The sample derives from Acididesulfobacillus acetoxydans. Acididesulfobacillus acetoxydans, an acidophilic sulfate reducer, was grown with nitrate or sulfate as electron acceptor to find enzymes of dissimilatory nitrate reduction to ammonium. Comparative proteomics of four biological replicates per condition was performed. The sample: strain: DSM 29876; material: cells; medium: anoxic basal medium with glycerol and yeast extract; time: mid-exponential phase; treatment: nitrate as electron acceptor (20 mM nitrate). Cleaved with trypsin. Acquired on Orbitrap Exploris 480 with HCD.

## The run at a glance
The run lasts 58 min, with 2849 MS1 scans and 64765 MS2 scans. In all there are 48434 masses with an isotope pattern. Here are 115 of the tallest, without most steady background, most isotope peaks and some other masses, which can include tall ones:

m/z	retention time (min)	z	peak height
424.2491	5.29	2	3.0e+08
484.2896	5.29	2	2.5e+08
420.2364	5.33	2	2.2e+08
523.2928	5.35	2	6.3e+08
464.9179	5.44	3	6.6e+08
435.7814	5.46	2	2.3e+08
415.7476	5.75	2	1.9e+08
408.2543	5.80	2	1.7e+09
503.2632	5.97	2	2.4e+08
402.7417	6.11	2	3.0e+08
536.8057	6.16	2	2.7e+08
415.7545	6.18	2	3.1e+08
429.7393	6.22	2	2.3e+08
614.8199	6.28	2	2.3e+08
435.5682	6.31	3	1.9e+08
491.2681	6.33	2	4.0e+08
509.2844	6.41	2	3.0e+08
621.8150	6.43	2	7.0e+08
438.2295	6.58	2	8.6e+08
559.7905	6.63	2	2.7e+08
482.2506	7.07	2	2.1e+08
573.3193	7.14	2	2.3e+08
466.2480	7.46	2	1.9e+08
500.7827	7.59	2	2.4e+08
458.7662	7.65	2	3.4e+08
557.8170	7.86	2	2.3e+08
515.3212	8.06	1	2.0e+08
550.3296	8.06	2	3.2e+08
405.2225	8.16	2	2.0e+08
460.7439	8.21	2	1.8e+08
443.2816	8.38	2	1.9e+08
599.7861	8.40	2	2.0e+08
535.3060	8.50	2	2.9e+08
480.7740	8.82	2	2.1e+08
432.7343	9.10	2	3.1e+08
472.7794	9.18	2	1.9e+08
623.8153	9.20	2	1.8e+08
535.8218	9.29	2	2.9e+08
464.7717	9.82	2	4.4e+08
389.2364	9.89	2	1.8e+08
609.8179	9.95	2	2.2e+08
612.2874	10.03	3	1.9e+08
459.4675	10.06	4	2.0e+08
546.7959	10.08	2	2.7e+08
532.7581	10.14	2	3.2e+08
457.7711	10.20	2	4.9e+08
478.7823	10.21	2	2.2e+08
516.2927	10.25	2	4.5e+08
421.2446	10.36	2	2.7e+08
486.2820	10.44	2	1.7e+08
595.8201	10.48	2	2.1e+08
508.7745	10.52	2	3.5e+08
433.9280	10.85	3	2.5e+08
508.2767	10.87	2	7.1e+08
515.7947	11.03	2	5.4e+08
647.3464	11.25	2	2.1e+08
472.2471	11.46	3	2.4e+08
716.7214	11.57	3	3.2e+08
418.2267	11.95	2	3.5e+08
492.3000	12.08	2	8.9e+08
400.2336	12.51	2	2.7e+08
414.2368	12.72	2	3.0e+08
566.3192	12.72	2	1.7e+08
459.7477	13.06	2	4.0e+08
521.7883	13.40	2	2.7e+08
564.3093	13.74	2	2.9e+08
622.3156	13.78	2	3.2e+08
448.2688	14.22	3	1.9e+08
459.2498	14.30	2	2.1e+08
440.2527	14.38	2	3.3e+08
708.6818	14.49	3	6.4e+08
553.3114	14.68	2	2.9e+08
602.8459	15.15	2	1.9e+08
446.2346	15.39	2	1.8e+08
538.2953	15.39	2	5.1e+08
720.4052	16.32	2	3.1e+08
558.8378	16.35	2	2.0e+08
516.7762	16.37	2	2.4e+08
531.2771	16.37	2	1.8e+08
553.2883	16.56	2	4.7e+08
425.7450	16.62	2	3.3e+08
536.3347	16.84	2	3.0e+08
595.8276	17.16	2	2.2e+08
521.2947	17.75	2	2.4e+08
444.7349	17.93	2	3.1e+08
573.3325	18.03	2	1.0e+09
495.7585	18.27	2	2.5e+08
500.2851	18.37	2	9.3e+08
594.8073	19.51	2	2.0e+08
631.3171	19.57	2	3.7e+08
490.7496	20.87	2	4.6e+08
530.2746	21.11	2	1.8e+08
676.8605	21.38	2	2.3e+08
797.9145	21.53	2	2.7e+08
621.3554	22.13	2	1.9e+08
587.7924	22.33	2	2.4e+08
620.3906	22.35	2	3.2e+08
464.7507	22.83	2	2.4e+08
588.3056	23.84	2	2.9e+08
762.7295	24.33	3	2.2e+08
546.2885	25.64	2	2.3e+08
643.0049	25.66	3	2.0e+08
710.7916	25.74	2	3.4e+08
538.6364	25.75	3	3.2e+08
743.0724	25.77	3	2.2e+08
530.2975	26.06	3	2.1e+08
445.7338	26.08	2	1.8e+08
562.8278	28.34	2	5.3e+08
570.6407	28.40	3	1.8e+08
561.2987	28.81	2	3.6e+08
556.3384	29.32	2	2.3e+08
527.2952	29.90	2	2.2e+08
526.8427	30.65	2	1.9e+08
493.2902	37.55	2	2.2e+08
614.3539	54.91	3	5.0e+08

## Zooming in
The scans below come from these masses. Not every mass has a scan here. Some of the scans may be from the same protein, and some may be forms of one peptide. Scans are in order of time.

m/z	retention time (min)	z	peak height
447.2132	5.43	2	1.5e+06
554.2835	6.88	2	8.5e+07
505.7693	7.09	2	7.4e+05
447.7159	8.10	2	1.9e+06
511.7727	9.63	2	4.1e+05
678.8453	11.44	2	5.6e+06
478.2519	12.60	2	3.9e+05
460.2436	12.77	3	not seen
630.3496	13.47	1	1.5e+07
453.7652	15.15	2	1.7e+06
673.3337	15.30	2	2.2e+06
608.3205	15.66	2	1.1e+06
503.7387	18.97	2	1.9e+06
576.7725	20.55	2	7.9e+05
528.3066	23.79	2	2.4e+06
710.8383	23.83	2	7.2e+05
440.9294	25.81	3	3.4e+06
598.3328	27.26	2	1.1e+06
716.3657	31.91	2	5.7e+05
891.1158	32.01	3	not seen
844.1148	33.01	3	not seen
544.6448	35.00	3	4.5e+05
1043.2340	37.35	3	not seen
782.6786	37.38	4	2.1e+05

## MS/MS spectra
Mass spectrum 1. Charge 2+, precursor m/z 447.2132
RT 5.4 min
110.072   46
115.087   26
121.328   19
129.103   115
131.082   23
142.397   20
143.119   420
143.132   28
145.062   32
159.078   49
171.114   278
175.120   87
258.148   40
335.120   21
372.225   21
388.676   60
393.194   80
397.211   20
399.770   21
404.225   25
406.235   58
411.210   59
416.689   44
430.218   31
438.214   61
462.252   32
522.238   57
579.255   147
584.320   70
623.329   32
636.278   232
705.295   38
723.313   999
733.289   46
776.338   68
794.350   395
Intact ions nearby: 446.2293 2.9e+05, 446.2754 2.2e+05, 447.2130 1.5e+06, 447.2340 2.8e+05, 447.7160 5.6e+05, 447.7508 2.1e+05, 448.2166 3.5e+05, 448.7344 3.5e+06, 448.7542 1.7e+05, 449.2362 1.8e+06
Leading candidate: VASGGEMSR
Chance of being right: 99%
Ion assignments:
131.082  int AS-28
143.119  a_2
145.062  int SG
159.078  int AS
171.114  b_2
175.120  y_1
258.148  b_3
388.676  y_8-18^2
393.194  y_3
522.238  y_4
579.255  y_5
636.278  y_6
723.313  y_7
776.338  y_8-18
794.350  y_8

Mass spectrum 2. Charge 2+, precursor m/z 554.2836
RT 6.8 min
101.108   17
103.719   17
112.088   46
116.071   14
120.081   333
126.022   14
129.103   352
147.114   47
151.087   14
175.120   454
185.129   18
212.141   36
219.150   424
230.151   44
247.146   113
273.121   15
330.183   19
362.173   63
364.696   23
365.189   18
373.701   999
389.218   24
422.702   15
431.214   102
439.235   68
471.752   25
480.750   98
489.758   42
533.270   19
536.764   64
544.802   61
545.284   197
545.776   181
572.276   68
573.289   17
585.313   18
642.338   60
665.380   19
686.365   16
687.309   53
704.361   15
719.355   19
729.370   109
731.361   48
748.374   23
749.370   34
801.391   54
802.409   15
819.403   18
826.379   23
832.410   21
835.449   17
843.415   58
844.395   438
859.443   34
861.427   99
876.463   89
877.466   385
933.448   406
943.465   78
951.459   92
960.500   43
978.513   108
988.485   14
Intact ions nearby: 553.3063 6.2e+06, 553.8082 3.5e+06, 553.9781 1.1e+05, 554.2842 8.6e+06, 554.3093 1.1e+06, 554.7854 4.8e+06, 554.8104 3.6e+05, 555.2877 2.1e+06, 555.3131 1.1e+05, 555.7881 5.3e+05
Leading candidate: FVDSGGRVDR
Chance of being right: 99%
Ion assignments:
112.088  immonium R-17
120.081  immonium F
175.120  y_1
219.150  a_2
247.146  b_2
273.121  y_2-17
330.183  y_6^2
362.173  b_3
364.696  y_7-18^2
365.189  y_7-17^2
373.701  y_7^2
389.218  y_3
422.702  y_8-17^2
431.214  y_8^2
480.750  y_9^2
545.284  precursor-18^2
545.776  precursor-17^2
585.313  y_5-17
642.338  y_6-17
719.355  b_7
729.370  y_7-17
801.391  b_8-17
843.415  y_8-18
844.395  y_8-17
861.427  y_8
933.448  b_9
943.465  y_9-17
960.500  y_9

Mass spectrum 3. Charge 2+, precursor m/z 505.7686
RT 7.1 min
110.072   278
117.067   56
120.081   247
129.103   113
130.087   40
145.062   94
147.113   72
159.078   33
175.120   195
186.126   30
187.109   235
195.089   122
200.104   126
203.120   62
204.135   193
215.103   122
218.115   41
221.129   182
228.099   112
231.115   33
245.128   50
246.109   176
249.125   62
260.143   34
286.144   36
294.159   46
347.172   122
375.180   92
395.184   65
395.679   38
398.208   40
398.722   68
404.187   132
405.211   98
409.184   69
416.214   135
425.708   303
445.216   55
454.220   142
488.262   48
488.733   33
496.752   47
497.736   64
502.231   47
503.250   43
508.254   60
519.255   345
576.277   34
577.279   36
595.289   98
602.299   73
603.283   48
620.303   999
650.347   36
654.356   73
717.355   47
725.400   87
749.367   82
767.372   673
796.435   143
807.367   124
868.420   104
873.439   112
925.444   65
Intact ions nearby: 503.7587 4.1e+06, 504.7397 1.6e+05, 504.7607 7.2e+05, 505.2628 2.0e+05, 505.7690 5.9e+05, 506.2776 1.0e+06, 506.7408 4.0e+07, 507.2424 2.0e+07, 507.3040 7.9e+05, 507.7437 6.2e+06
Leading candidate: DVAAGHLAEK
Chance of being right: 90%
Ion assignments:
110.072  immonium H
129.103  y_1-18
130.087  y_1-17
147.113  y_1
187.109  a_2
215.103  b_2
286.144  b_3
398.722  y_8^2
654.356  y_6
725.400  y_7
796.435  y_8
Further peaks fit a co-eluting peptide: SGTFTNTER (2+, m/z 506.74): b_2 145.062, y_1 175.120, b_3 246.109, y_3 405.211, y_4 519.255, y_5 620.303, y_6 767.372, y_7 868.420, y_8 925.444

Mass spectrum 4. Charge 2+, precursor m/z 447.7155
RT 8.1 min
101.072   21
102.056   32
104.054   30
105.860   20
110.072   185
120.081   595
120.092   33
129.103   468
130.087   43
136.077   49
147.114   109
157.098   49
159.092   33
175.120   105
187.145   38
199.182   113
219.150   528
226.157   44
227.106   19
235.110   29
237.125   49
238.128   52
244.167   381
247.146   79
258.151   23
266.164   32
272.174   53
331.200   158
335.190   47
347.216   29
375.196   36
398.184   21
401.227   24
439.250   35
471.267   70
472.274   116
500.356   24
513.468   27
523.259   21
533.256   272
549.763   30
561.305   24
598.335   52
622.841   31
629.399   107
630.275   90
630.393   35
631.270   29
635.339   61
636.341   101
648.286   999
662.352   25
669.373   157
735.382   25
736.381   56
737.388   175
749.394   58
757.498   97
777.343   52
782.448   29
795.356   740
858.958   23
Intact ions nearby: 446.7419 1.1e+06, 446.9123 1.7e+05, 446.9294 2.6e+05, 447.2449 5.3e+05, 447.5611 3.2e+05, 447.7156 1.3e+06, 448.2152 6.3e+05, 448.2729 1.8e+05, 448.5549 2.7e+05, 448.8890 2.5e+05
Leading candidate: VFDSDSPK
Chance of being right: 99%
Ion assignments:
120.081  immonium F
129.103  y_1-18
130.087  y_1-17
147.114  y_1
219.150  a_2
226.157  y_2-18
244.167  y_2
247.146  b_2
331.200  y_3
398.184  y_7^2
533.256  y_5
630.275  y_6-18
648.286  y_6
777.343  y_7-18
795.356  y_7

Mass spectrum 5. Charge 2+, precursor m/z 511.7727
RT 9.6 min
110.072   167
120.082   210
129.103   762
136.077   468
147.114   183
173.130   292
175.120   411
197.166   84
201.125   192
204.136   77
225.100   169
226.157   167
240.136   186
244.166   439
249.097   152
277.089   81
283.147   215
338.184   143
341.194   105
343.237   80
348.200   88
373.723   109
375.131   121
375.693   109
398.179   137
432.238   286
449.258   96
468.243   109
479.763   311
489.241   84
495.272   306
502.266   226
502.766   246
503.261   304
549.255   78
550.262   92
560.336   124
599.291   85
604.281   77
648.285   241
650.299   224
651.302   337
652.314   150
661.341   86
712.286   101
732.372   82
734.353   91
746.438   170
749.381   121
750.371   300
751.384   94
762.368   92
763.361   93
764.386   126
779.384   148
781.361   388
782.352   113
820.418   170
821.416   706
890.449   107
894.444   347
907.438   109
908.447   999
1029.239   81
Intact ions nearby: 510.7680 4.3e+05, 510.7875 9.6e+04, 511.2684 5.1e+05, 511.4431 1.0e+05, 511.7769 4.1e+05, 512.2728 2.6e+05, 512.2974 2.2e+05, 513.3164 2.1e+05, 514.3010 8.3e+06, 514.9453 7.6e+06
Leading candidate: KIENMYPK
Chance of being right: 99%
Ion assignments:
129.103  y_1-18
136.077  immonium Y
147.114  y_1
226.157  y_2-18
244.166  y_2
343.237  a_3
468.243  b_4-17
502.766  precursor-18^2
503.261  precursor-17^2
599.291  b_5-17
652.314  y_5
751.384  a_6
779.384  b_6
781.361  y_6
894.444  y_7

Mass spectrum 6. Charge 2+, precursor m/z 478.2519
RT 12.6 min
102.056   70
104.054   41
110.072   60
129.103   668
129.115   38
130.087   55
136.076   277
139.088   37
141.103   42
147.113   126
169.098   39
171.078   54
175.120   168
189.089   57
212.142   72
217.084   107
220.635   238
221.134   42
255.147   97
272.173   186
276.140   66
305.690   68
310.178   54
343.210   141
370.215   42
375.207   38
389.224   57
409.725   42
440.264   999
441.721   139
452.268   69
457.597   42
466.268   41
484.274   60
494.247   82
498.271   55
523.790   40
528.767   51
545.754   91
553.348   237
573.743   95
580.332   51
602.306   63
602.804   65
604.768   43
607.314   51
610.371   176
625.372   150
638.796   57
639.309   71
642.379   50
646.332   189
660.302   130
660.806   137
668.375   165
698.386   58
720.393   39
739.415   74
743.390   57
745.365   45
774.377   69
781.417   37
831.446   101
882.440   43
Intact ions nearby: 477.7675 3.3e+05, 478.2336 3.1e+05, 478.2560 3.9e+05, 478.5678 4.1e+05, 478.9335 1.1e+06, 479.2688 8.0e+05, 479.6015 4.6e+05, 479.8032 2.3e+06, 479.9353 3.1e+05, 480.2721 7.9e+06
Leading candidate: TDEPQIPR
Chance of being right: 55%
Lower-ranked matches: anything else [45%]
Ion assignments:
102.056  immonium E
129.115  immonium R
175.120  y_1
189.089  a_2
217.084  b_2
255.147  y_2-17
272.173  y_2
305.690  y_5^2
370.215  y_6^2
610.371  y_5
739.415  y_6
Further peaks fit a co-eluting peptide: M[Oxidation]KISKYDLPAPR (3+, m/z 478.93): b_2 276.140, y_3 343.210, b_3 389.224, y_4 440.264, y_5 553.348, y_6 668.375, y_7 831.446, b_7 882.440

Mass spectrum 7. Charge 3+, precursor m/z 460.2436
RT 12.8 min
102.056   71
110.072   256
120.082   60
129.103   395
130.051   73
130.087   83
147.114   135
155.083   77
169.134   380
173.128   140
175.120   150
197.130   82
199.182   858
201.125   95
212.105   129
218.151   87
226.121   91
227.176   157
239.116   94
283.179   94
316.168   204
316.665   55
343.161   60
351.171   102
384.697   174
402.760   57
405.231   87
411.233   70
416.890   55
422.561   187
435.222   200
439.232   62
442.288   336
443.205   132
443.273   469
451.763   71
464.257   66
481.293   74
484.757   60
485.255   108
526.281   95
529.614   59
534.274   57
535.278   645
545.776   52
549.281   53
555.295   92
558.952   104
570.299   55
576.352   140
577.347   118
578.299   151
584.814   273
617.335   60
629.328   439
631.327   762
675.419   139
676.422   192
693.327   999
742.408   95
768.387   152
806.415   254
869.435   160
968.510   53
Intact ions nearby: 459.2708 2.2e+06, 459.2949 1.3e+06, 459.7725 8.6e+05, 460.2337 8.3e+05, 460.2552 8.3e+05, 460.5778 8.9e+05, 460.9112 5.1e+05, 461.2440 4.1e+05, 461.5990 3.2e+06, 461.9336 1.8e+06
Leading candidate: no reliable match

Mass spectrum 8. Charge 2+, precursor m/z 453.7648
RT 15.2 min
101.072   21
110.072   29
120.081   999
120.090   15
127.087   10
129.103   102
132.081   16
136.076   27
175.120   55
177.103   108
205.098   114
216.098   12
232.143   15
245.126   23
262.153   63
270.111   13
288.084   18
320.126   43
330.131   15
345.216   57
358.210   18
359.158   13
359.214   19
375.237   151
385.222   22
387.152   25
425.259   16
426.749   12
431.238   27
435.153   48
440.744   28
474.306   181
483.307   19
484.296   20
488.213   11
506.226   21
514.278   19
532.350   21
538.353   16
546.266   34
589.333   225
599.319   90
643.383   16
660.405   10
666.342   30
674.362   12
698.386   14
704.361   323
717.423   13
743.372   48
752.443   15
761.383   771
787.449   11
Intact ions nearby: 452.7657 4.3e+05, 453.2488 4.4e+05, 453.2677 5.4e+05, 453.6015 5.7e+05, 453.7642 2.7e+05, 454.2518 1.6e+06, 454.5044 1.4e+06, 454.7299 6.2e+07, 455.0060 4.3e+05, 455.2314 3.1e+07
Leading candidate: GPDVIHLR
Chance of being right: 70%
Lower-ranked matches: anything else [30%]
Ion assignments:
110.072  immonium H
127.087  a_2
175.120  y_1
270.111  b_3
425.259  y_3
538.353  y_4
752.443  y_6

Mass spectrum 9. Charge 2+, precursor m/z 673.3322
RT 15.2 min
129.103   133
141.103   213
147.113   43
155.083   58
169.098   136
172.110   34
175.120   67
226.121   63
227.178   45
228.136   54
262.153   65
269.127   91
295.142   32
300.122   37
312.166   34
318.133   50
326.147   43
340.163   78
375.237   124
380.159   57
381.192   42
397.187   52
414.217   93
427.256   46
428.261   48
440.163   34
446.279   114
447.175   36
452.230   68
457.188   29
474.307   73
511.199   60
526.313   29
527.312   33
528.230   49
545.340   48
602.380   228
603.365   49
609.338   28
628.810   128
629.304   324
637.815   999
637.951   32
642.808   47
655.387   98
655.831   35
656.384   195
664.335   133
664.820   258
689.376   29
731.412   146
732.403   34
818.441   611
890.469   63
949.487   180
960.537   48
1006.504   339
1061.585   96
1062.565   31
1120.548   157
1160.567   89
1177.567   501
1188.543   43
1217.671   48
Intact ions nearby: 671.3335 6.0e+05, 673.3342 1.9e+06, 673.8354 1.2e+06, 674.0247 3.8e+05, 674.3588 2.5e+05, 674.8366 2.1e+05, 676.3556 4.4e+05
Leading candidate: APGNGMSEGAVLSR
Chance of being right: 99%
Ion assignments:
141.103  a_2
155.083  int PG
169.098  b_2
175.120  y_1
226.121  b_3
228.136  int GAV
262.153  y_2
269.127  int PGN
312.166  a_4
326.147  int PGNG
340.163  b_4
375.237  y_3
380.159  b_5-17
397.187  b_5
457.188  int PGNGM
474.307  y_4
511.199  b_6-17
528.230  b_6
545.340  y_5
628.810  y_13-18^2
629.304  y_13-17^2
637.815  y_13^2
664.335  precursor-18^2
664.820  precursor-17^2
731.412  y_7
818.441  y_8
949.487  y_9
1006.504  y_10
1120.548  y_11
1177.567  y_12
Further peaks fit a co-eluting peptide: KGVTGTIYHTLR (2+, m/z 673.39): y_4 526.313, y_5 689.376, y_8 960.537, y_9 1061.585, y_11 1217.671

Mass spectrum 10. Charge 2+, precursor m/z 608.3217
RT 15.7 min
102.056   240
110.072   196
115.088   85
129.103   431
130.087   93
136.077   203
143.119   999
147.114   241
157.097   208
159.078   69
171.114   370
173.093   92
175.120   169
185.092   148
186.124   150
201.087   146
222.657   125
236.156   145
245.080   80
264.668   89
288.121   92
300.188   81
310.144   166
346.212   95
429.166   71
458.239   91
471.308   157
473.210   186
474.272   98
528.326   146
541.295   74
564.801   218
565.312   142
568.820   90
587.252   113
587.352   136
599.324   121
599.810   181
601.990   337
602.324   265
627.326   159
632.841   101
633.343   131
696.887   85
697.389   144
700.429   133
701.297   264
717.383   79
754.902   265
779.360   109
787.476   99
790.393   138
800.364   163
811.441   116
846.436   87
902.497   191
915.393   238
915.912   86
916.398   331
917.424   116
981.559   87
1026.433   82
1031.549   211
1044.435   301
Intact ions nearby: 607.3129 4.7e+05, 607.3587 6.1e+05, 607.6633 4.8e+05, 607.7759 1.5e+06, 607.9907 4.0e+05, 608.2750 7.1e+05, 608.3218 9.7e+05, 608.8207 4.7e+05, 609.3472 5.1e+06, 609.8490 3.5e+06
Leading candidate: SPEDSLIQAQK
Chance of being right: 99%
Ion assignments:
102.056  immonium E
129.103  y_1-18
130.087  y_1-17
147.114  y_1
157.097  a_2
185.092  b_2
346.212  y_3
429.166  b_4
474.272  y_4
564.801  y_10^2
587.352  y_5
599.324  precursor-18^2
599.810  precursor-17^2
700.429  y_6
787.476  y_7
902.497  y_8
1031.549  y_9

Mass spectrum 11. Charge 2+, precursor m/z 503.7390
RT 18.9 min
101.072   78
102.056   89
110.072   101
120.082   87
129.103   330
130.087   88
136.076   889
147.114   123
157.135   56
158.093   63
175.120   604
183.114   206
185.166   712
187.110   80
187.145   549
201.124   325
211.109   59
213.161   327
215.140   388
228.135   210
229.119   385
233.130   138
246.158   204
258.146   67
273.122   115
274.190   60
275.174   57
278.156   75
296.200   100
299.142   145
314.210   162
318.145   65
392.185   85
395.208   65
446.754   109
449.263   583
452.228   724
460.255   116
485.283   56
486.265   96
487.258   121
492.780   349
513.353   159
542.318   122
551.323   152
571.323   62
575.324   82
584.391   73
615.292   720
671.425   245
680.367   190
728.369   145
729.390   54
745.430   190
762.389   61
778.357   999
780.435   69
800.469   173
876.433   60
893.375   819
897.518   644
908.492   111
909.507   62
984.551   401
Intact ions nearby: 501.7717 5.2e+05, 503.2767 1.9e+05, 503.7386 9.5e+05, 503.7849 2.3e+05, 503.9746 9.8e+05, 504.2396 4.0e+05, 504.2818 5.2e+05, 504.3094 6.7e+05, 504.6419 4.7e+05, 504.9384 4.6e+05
Leading candidate: IDYYGYGR
Chance of being right: 99%
Ion assignments:
136.076  immonium Y
158.093  y_1-17
175.120  y_1
201.124  a_2
211.109  b_2-18
229.119  b_2
392.185  b_3
395.208  y_3
452.228  y_4
615.292  y_5
778.357  y_6
Further peaks fit a co-eluting peptide: IVTIVSPESAPIKR (3+, m/z 503.97): b_2 213.161, b_3 314.210, y_4 513.353, y_5 584.391, y_6 671.425, y_7 800.469, y_8 897.518, y_9 984.551

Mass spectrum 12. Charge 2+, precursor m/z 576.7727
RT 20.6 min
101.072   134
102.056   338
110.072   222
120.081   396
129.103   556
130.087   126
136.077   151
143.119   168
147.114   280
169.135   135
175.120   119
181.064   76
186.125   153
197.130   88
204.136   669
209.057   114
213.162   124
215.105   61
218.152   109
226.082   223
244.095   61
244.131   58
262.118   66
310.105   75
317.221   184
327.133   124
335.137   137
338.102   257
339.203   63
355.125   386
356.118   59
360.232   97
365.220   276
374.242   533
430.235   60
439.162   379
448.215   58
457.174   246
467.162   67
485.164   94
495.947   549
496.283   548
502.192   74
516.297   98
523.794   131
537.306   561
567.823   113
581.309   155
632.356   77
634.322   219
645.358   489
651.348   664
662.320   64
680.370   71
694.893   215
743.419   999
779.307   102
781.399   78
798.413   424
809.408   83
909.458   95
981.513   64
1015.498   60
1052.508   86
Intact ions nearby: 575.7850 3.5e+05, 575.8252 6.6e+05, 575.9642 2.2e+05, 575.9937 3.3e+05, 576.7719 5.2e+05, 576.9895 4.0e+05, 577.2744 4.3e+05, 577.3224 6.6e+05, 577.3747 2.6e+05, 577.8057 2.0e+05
Leading candidate: ENE[Dehydrated]FNYGLGK
Chance of being right: 70%
Lower-ranked matches: E[Dehydrated]NEFNYGLGK [20%]
The fragments leave the site open.
Ion assignments for the leading candidate:
102.056  a_1
120.081  immonium F
129.103  y_1-18
130.087  y_1-17
136.077  immonium Y
147.114  y_1
186.125  y_2-18
204.136  y_2
226.082  b_2-18
244.095  b_2
262.118  int FN
317.221  y_3
327.133  a_3
335.137  int NYG
338.102  b_3-17
355.125  b_3
374.242  y_4
485.164  b_4-17
502.192  b_4
537.306  y_5
634.322  y_6-17
651.348  y_6
779.307  b_6
781.399  y_7-17
798.413  y_7
909.458  y_8

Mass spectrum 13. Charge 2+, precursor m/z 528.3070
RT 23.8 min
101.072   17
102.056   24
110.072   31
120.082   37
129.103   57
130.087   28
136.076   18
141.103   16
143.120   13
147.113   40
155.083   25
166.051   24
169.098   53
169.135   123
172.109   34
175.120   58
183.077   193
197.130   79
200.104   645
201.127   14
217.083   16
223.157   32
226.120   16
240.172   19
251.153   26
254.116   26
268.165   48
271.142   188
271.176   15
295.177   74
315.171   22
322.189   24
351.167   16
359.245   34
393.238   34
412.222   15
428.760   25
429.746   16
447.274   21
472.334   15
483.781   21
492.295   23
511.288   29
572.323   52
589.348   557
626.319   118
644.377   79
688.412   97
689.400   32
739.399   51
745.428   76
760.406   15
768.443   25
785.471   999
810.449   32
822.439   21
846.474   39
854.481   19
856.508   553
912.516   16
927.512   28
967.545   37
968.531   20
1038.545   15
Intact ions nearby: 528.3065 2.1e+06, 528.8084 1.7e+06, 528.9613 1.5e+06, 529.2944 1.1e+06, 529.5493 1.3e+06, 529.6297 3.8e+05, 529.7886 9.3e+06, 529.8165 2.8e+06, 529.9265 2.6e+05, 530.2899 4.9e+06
Leading candidate: AQAPVPGIFR
Chance of being right: 99%
Ion assignments:
101.072  immonium Q
120.082  immonium F
141.103  int AP-28
155.083  int PG
169.098  int AP
169.135  int PV-28
172.109  a_2
175.120  y_1
183.077  b_2-17
197.130  int PV
200.104  b_2
254.116  b_3-17
268.165  int APV
271.142  b_3
295.177  y_5^2
322.189  y_2
351.167  b_4-17
393.238  y_7^2
428.760  y_8^2
492.295  y_4
572.323  y_5-17
589.348  y_5
688.412  y_6
768.443  y_7-17
785.471  y_7
856.508  y_8
967.545  y_9-17
Further peaks fit a co-eluting peptide: KGEPVDITTDGLLAR (3+, m/z 528.96): y_3 359.245, b_4 412.222, b_5 511.288, b_6 626.319, y_6 644.377, b_7 739.399, y_7 745.428, y_8 846.474

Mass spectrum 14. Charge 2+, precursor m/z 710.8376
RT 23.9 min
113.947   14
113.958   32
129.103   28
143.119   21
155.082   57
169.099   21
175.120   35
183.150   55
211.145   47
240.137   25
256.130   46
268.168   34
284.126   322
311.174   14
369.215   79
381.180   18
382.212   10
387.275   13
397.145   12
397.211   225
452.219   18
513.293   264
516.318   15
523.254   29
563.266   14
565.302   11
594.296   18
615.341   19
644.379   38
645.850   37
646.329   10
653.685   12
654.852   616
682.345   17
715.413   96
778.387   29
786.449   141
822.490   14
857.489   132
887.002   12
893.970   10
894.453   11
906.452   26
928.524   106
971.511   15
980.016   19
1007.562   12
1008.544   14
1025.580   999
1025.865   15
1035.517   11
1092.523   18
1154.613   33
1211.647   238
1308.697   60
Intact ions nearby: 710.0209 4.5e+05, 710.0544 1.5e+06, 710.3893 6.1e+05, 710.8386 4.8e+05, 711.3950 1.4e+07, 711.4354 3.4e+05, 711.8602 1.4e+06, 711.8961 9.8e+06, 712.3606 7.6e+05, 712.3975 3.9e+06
Leading candidate: AGEAWQQEFQAR
Chance of being right: 90%
Ion assignments:
175.120  y_1
381.180  y_6-17^2
778.387  y_6
906.452  y_7
1092.523  y_8
Further peaks fit a co-eluting peptide: IPGEPAAAAQELVR (2+, m/z 711.40): b_2 211.145, b_3 268.168, b_4 397.211, y_4 516.318, b_6 565.302, y_6 715.413, y_7 786.449, y_8 857.489, y_9 928.524, y_10 1025.580, b_11 1035.517, y_11 1154.613, y_13 1308.697

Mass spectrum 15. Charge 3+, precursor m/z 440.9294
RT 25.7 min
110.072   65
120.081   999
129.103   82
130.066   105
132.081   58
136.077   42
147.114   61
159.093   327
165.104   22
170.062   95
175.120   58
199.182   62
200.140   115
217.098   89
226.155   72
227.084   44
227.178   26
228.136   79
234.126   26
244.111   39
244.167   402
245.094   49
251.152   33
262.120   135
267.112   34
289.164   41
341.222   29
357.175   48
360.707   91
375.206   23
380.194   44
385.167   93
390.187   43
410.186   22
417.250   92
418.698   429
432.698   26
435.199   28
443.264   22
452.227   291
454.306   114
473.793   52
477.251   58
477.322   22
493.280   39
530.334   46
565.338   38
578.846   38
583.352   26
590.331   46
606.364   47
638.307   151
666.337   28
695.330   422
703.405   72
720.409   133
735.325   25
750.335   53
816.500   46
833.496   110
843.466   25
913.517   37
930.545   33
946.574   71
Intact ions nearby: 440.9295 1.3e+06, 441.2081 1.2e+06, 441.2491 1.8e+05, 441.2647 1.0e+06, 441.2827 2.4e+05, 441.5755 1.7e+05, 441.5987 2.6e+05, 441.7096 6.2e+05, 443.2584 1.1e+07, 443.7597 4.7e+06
Leading candidate: FNIILHEPIPK
Chance of being right: 99%
Ion assignments:
110.072  immonium H
120.081  immonium F
129.103  y_1-18
147.114  y_1
199.182  int II-28
200.140  int NI-28
226.155  y_2-18
227.178  int II
228.136  int NI
234.126  a_2
244.111  b_2-18
244.167  y_2
245.094  b_2-17
251.152  int LH
262.120  b_2
267.112  int HE
341.222  int NII
360.707  y_6^2
375.206  b_3
380.194  int LHE
417.250  y_7^2
454.306  y_4
473.793  y_8^2
477.251  int LHEP
477.322  int IILH
493.280  int ILHE
530.334  y_9^2
565.338  y_5-18
578.846  y_10-17^2
583.352  y_5
720.409  y_6
833.496  y_7
946.574  y_8

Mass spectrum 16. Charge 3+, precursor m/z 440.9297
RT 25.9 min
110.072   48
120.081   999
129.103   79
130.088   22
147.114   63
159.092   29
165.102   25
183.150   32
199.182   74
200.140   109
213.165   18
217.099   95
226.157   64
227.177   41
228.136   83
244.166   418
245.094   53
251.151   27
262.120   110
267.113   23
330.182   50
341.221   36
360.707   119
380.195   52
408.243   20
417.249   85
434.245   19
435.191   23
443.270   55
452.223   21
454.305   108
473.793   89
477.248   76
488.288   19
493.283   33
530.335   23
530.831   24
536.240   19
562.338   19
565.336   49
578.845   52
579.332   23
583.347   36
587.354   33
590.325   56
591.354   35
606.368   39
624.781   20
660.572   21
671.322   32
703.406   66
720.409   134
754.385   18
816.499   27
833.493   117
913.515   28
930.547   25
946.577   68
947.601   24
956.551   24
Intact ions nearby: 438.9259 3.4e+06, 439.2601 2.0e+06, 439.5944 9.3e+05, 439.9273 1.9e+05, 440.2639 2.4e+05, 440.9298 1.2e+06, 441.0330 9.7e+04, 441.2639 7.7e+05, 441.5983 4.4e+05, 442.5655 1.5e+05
Same precursor as scan 15 and at about the same time. Shared peaks include scan 15's y_5, y_6, y_6^2, y_7, y_7^2, y_8, y_8^2 and y_9^2.
Leading candidate: FNIILHEPIPK
Chance of being right: 99%
Ion assignments:
110.072  immonium H
120.081  immonium F
129.103  y_1-18
130.088  y_1-17
147.114  y_1
199.182  int II-28
200.140  int NI-28
226.157  y_2-18
227.177  int II
228.136  int NI
244.166  y_2
245.094  b_2-17
251.151  int LH
262.120  b_2
341.221  int NII
360.707  y_6^2
380.195  int LHE
408.243  y_7-18^2
417.249  y_7^2
434.245  b_7^2
454.305  y_4
473.793  y_8^2
477.248  int LHEP
488.288  b_4
493.283  int ILHE
530.335  y_9^2
565.336  y_5-18
578.845  y_10-17^2
583.347  y_5
587.354  y_10^2
720.409  y_6
833.493  y_7
946.577  y_8

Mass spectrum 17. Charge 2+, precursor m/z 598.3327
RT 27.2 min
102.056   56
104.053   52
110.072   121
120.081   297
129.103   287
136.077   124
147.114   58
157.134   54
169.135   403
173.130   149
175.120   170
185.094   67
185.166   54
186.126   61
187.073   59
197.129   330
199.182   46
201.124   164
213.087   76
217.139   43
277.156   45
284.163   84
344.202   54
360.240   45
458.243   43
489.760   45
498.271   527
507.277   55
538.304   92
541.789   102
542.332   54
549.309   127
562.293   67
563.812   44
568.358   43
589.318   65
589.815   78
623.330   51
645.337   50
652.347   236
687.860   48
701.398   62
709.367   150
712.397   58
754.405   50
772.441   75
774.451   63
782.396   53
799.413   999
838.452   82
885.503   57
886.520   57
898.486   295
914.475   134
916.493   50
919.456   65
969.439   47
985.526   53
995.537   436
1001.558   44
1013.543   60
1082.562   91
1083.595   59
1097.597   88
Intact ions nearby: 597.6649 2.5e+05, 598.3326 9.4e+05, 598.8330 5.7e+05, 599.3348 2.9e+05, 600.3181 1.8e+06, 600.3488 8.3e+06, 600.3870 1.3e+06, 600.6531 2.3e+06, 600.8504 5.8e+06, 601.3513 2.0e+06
Leading candidate: ISPVFNSLYR
Chance of being right: 99%
Ion assignments:
120.081  immonium F
136.077  immonium Y
169.135  int PV-28
173.130  a_2
175.120  y_1
185.094  int SP
197.129  int PV
201.124  b_2
277.156  int LY
284.163  int SPV
344.202  int PVF
458.243  int PVFN
489.760  y_8-17^2
498.271  y_8^2
538.304  y_4
541.789  y_9^2
589.318  precursor-18^2
589.815  precursor-17^2
652.347  y_5
782.396  y_6-17
799.413  y_6
898.486  y_7
995.537  y_8
1082.562  y_9

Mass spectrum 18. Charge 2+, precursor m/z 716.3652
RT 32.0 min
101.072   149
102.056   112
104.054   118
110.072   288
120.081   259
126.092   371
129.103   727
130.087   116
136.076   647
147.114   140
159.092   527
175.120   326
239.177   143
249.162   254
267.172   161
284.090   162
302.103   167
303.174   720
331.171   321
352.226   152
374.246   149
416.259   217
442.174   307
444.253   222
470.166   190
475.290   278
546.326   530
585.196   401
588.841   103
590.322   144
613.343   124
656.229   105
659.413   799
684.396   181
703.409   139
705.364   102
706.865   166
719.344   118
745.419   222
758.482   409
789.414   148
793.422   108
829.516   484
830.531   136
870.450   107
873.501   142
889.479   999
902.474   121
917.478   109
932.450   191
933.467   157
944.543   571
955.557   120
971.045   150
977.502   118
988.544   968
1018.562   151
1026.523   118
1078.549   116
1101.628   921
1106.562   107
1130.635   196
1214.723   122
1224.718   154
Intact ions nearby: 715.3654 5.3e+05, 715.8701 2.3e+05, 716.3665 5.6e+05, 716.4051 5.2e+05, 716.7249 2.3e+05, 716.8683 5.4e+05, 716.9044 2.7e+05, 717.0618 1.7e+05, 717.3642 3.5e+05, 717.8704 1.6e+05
Leading candidate: EGDWDAVLATNLK
Chance of being right: 99%
Ion assignments:
102.056  a_1
129.103  y_1-18
130.087  y_1-17
147.114  y_1
159.092  immonium W
284.090  b_3-18
302.103  b_3
374.246  y_3
470.166  b_4-18
475.290  y_4
546.326  y_5
585.196  b_5-18
656.229  b_6-18
659.413  y_6
758.482  y_7
829.516  y_8
944.543  y_9
1130.635  y_10

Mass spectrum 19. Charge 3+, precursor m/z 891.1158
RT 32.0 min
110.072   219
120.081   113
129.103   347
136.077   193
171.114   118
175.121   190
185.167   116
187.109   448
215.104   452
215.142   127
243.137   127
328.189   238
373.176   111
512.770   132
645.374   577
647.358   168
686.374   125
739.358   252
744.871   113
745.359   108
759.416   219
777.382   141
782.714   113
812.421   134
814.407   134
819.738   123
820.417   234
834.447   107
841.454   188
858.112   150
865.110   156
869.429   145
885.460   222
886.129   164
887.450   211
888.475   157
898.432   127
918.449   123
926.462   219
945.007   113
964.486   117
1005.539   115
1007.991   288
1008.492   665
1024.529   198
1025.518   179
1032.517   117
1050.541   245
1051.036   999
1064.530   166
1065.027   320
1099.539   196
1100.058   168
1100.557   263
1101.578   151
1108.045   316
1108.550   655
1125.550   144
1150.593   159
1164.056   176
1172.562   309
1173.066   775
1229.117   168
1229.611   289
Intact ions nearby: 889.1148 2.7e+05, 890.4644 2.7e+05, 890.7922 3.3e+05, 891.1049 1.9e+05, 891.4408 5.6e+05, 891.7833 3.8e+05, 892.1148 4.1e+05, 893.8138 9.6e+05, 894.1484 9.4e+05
Leading candidate: DVIESLYNNHDSFLHQNPPYLR
Chance of being right: 90%
Ion assignments:
110.072  immonium H
120.081  immonium F
136.077  immonium Y
175.121  y_1
187.109  a_2
215.104  b_2
328.189  b_3
512.770  y_8^2
645.374  y_5
686.374  y_11^2
759.416  y_6
812.421  y_13^2
819.738  y_20^3
820.417  b_7
869.429  y_14^2
926.462  y_15^2
1007.991  y_16^2
1008.492  y_16^2+i
1024.529  y_8
1064.530  y_17^2
1065.027  y_17^2+i
1099.539  y_18-17^2
1108.045  y_18^2
1108.550  y_18^2+i
1164.056  y_19-17^2
1172.562  y_19^2
1173.066  y_19^2+i
1229.117  y_20^2
1229.611  y_20^2+i

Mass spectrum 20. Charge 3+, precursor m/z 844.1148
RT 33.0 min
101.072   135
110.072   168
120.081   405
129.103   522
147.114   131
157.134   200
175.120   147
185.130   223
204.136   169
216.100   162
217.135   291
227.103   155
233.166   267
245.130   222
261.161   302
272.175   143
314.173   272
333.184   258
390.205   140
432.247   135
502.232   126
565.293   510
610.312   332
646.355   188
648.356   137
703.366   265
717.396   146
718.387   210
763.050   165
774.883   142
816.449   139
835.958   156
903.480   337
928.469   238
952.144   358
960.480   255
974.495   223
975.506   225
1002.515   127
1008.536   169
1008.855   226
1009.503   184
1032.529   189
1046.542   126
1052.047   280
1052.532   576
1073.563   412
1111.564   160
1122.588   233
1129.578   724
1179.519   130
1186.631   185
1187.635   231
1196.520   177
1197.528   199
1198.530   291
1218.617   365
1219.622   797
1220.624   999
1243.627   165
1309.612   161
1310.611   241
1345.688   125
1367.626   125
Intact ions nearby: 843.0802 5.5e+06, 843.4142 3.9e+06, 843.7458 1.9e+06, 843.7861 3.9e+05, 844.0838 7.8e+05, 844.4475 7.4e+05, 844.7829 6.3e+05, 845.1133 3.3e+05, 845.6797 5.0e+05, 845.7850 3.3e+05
Leading candidate: FLEQGGKEAIITNPESLAEAVEGK
Chance of being right: 99%
Ion assignments:
101.072  immonium Q
120.081  immonium F
129.103  y_1-18
147.114  y_1
204.136  y_2
233.166  a_2
261.161  b_2
314.173  int EAI
333.184  y_3
390.205  b_3
432.247  y_4
565.293  y_11^2
703.366  y_7
816.449  y_8
903.480  y_9
960.480  b_9
1032.529  y_10
1073.563  b_10
1111.564  y_11-18
1129.578  y_11
1243.627  y_12
Further peaks fit a co-eluting peptide: MVHTPWNEEAIPFQEAAEIGTR (3+, m/z 842.74): y_1 175.120, y_6 646.355, y_7 717.396, y_9 974.495, y_11 1218.617

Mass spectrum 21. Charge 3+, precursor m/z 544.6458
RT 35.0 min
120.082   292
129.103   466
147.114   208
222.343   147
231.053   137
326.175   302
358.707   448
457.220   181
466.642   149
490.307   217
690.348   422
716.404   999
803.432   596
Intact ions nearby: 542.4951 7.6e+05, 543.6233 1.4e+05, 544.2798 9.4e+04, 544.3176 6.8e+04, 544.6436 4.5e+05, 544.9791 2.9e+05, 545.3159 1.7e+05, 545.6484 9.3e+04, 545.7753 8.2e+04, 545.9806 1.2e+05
Leading candidate: LKGEDFLIPEVMLK
Chance of being right: 90%
Ion assignments:
120.082  immonium F
129.103  y_1-18
147.114  y_1
358.707  y_6^2
490.307  y_4
690.348  b_6
716.404  y_6
803.432  b_7

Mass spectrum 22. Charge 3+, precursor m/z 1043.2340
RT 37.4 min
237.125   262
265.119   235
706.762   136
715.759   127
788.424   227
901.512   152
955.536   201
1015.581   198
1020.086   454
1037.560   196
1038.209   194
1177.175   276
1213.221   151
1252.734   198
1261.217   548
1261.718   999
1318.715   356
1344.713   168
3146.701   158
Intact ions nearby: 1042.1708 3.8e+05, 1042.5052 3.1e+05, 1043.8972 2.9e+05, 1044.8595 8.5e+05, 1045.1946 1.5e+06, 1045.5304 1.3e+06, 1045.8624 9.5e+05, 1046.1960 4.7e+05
Leading candidate: TYLDNPASNIPLDKIKNSELIGDLGSALR
Chance of being right: 90%
Ion assignments:
237.125  a_2
265.119  b_2
788.424  y_8
901.512  y_9
1020.086  y_19^2
1037.560  precursor-17^3
1177.175  y_22^2
1261.217  y_24^2
1261.718  y_24^2+i
1344.713  y_13

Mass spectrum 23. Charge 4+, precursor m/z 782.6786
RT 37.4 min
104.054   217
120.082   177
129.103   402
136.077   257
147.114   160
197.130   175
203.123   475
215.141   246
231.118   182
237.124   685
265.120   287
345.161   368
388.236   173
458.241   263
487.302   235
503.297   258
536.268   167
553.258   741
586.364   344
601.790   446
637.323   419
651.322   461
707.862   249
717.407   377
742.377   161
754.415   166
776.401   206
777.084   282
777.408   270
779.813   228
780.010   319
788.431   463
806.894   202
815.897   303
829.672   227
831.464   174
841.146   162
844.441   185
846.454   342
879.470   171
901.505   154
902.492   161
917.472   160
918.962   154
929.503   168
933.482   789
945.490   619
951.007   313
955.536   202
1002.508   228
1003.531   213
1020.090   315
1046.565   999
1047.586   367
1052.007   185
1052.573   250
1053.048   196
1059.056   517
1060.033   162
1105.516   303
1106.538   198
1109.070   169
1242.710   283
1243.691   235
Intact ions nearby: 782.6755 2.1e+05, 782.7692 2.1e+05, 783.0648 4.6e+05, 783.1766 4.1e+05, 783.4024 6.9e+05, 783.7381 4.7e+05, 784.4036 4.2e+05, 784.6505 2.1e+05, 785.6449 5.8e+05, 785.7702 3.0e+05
Same neutral mass as scan 22, at another charge and at about the same time. Recurring here: that scan's b_2, y_8, y_9 and y_19^2.
Leading candidate: TYLDNPASNIPLDKIKNSELIGDLGSALR
Chance of being right: 60%
Lower-ranked matches: anything else [40%]
Ion assignments:
136.077  immonium Y
237.124  a_2
265.120  b_2
503.297  y_5
788.431  y_8
841.146  y_24^3
901.505  y_9
1020.090  y_19^2
Further peaks fit a co-eluting peptide: MVNIAMHGHNPVLSEMVVAAAR (3+, m/z 783.07): b_2 231.118, b_3 345.161, y_5 487.302, y_8 846.454, y_9 933.482, b_10 1105.516

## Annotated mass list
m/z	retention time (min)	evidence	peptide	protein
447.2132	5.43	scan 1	VASGGEMSR	DNA repair protein RecN (A0A8S0XY97)
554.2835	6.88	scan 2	FVDSGGRVDR	rpmE
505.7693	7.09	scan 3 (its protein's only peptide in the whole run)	DVAAGHLAEK	HAMP domain protein (A0A8S0Y3L6) (rests on one peptide)
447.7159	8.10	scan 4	VFDSDSPK	Bacterial periplasmic spermidine/putrescine-binding protein (A0A8S0Y4X4)
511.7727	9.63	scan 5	KIENMYPK	ABC transporter (A0A8S0X4R3)
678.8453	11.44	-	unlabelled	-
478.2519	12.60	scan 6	TDEPQIPR (uncertain)	Selenium-dependent hydroxylase accessory protein YqeC (A0A8S0W256), if the peptide is right
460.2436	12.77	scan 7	unlabelled	-
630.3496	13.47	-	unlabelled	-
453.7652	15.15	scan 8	GPDVIHLR (uncertain)	7,8-dihydroneopterin aldolase (A0A8S0XAI9), if the peptide is right
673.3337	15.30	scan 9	APGNGMSEGAVLSR	Selenium-dependent hydroxylase accessory protein YqeC (A0A8S0W256)
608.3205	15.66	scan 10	SPEDSLIQAQK	Cyclopropane-fatty-acyl-phospholipid synthase (A0A8S0VX35)
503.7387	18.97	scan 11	IDYYGYGR	CoB--CoM heterodisulfide reductase iron-sulfur subunit A 2 (A0A8S0XUX4)
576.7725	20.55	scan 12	ENE[Dehydrated]FNYGLGK (site uncertain)	CoB--CoM heterodisulfide reductase iron-sulfur subunit A 2 (A0A8S0XUX4)
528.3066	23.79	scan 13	AQAPVPGIFR	7,8-dihydroneopterin aldolase (A0A8S0XAI9)
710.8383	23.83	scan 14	AGEAWQQEFQAR	Aldolase-type TIM barrel (A0A8S0W8S0)
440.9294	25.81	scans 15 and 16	FNIILHEPIPK	Cyclopropane-fatty-acyl-phospholipid synthase (A0A8S0VX35)
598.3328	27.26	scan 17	ISPVFNSLYR	Selenium-dependent hydroxylase accessory protein YqeC (A0A8S0W256)
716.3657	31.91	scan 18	EGDWDAVLATNLK	3-oxoacyl-[acyl-carrier-protein] reductase (A0A8S0Y015)
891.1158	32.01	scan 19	DVIESLYNNHDSFLHQNPPYLR	Cyclopropane-fatty-acyl-phospholipid synthase (A0A8S0VX35)
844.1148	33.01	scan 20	FLEQGGKEAIITNPESLAEAVEGK	Carbamate kinase (A0A8S0XD03)
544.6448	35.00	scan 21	LKGEDFLIPEVMLK	Aldolase-type TIM barrel (A0A8S0W8S0)
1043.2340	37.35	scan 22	TYLDNPASNIPLDKIKNSELIGDLGSALR	Bacterial periplasmic spermidine/putrescine-binding protein (A0A8S0Y4X4)
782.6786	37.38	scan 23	TYLDNPASNIPLDKIKNSELIGDLGSALR (uncertain)	Bacterial periplasmic spermidine/putrescine-binding protein (A0A8S0Y4X4), if the peptide is right

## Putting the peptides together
- Scans 4 and 22: 2 peptides of Bacterial periplasmic spermidine/putrescine-binding protein (DEACI_2782, A0A8S0Y4X4). These scans cover residues 221-228 and 321-349 of its 360 residues. Scan 23 may belong here too.
- Scans 9 and 17: 2 peptides of Selenium-dependent hydroxylase accessory protein YqeC (DEACI_0990, A0A8S0W256). These scans cover residues 186-195 and 211-224 of its 263 residues. Scan 6 may belong here too.
- Scans 10, 15, 16 and 19: 3 peptides of Cyclopropane-fatty-acyl-phospholipid synthase (DEACI_1474, A0A8S0VX35). These scans cover residues 39-49, 77-98 and 142-152 of its 391 residues.
- Scans 11 and 12: 2 peptides of CoB--CoM heterodisulfide reductase iron-sulfur subunit A 2 (DEACI_0456, A0A8S0XUX4). These scans cover residues 120-129 and 199-206 of its 419 residues.
- Scans 14 and 21: 2 peptides of Aldolase-type TIM barrel (DEACI_2603, A0A8S0W8S0). These scans cover residues 249-260 and 382-395 of its 443 residues.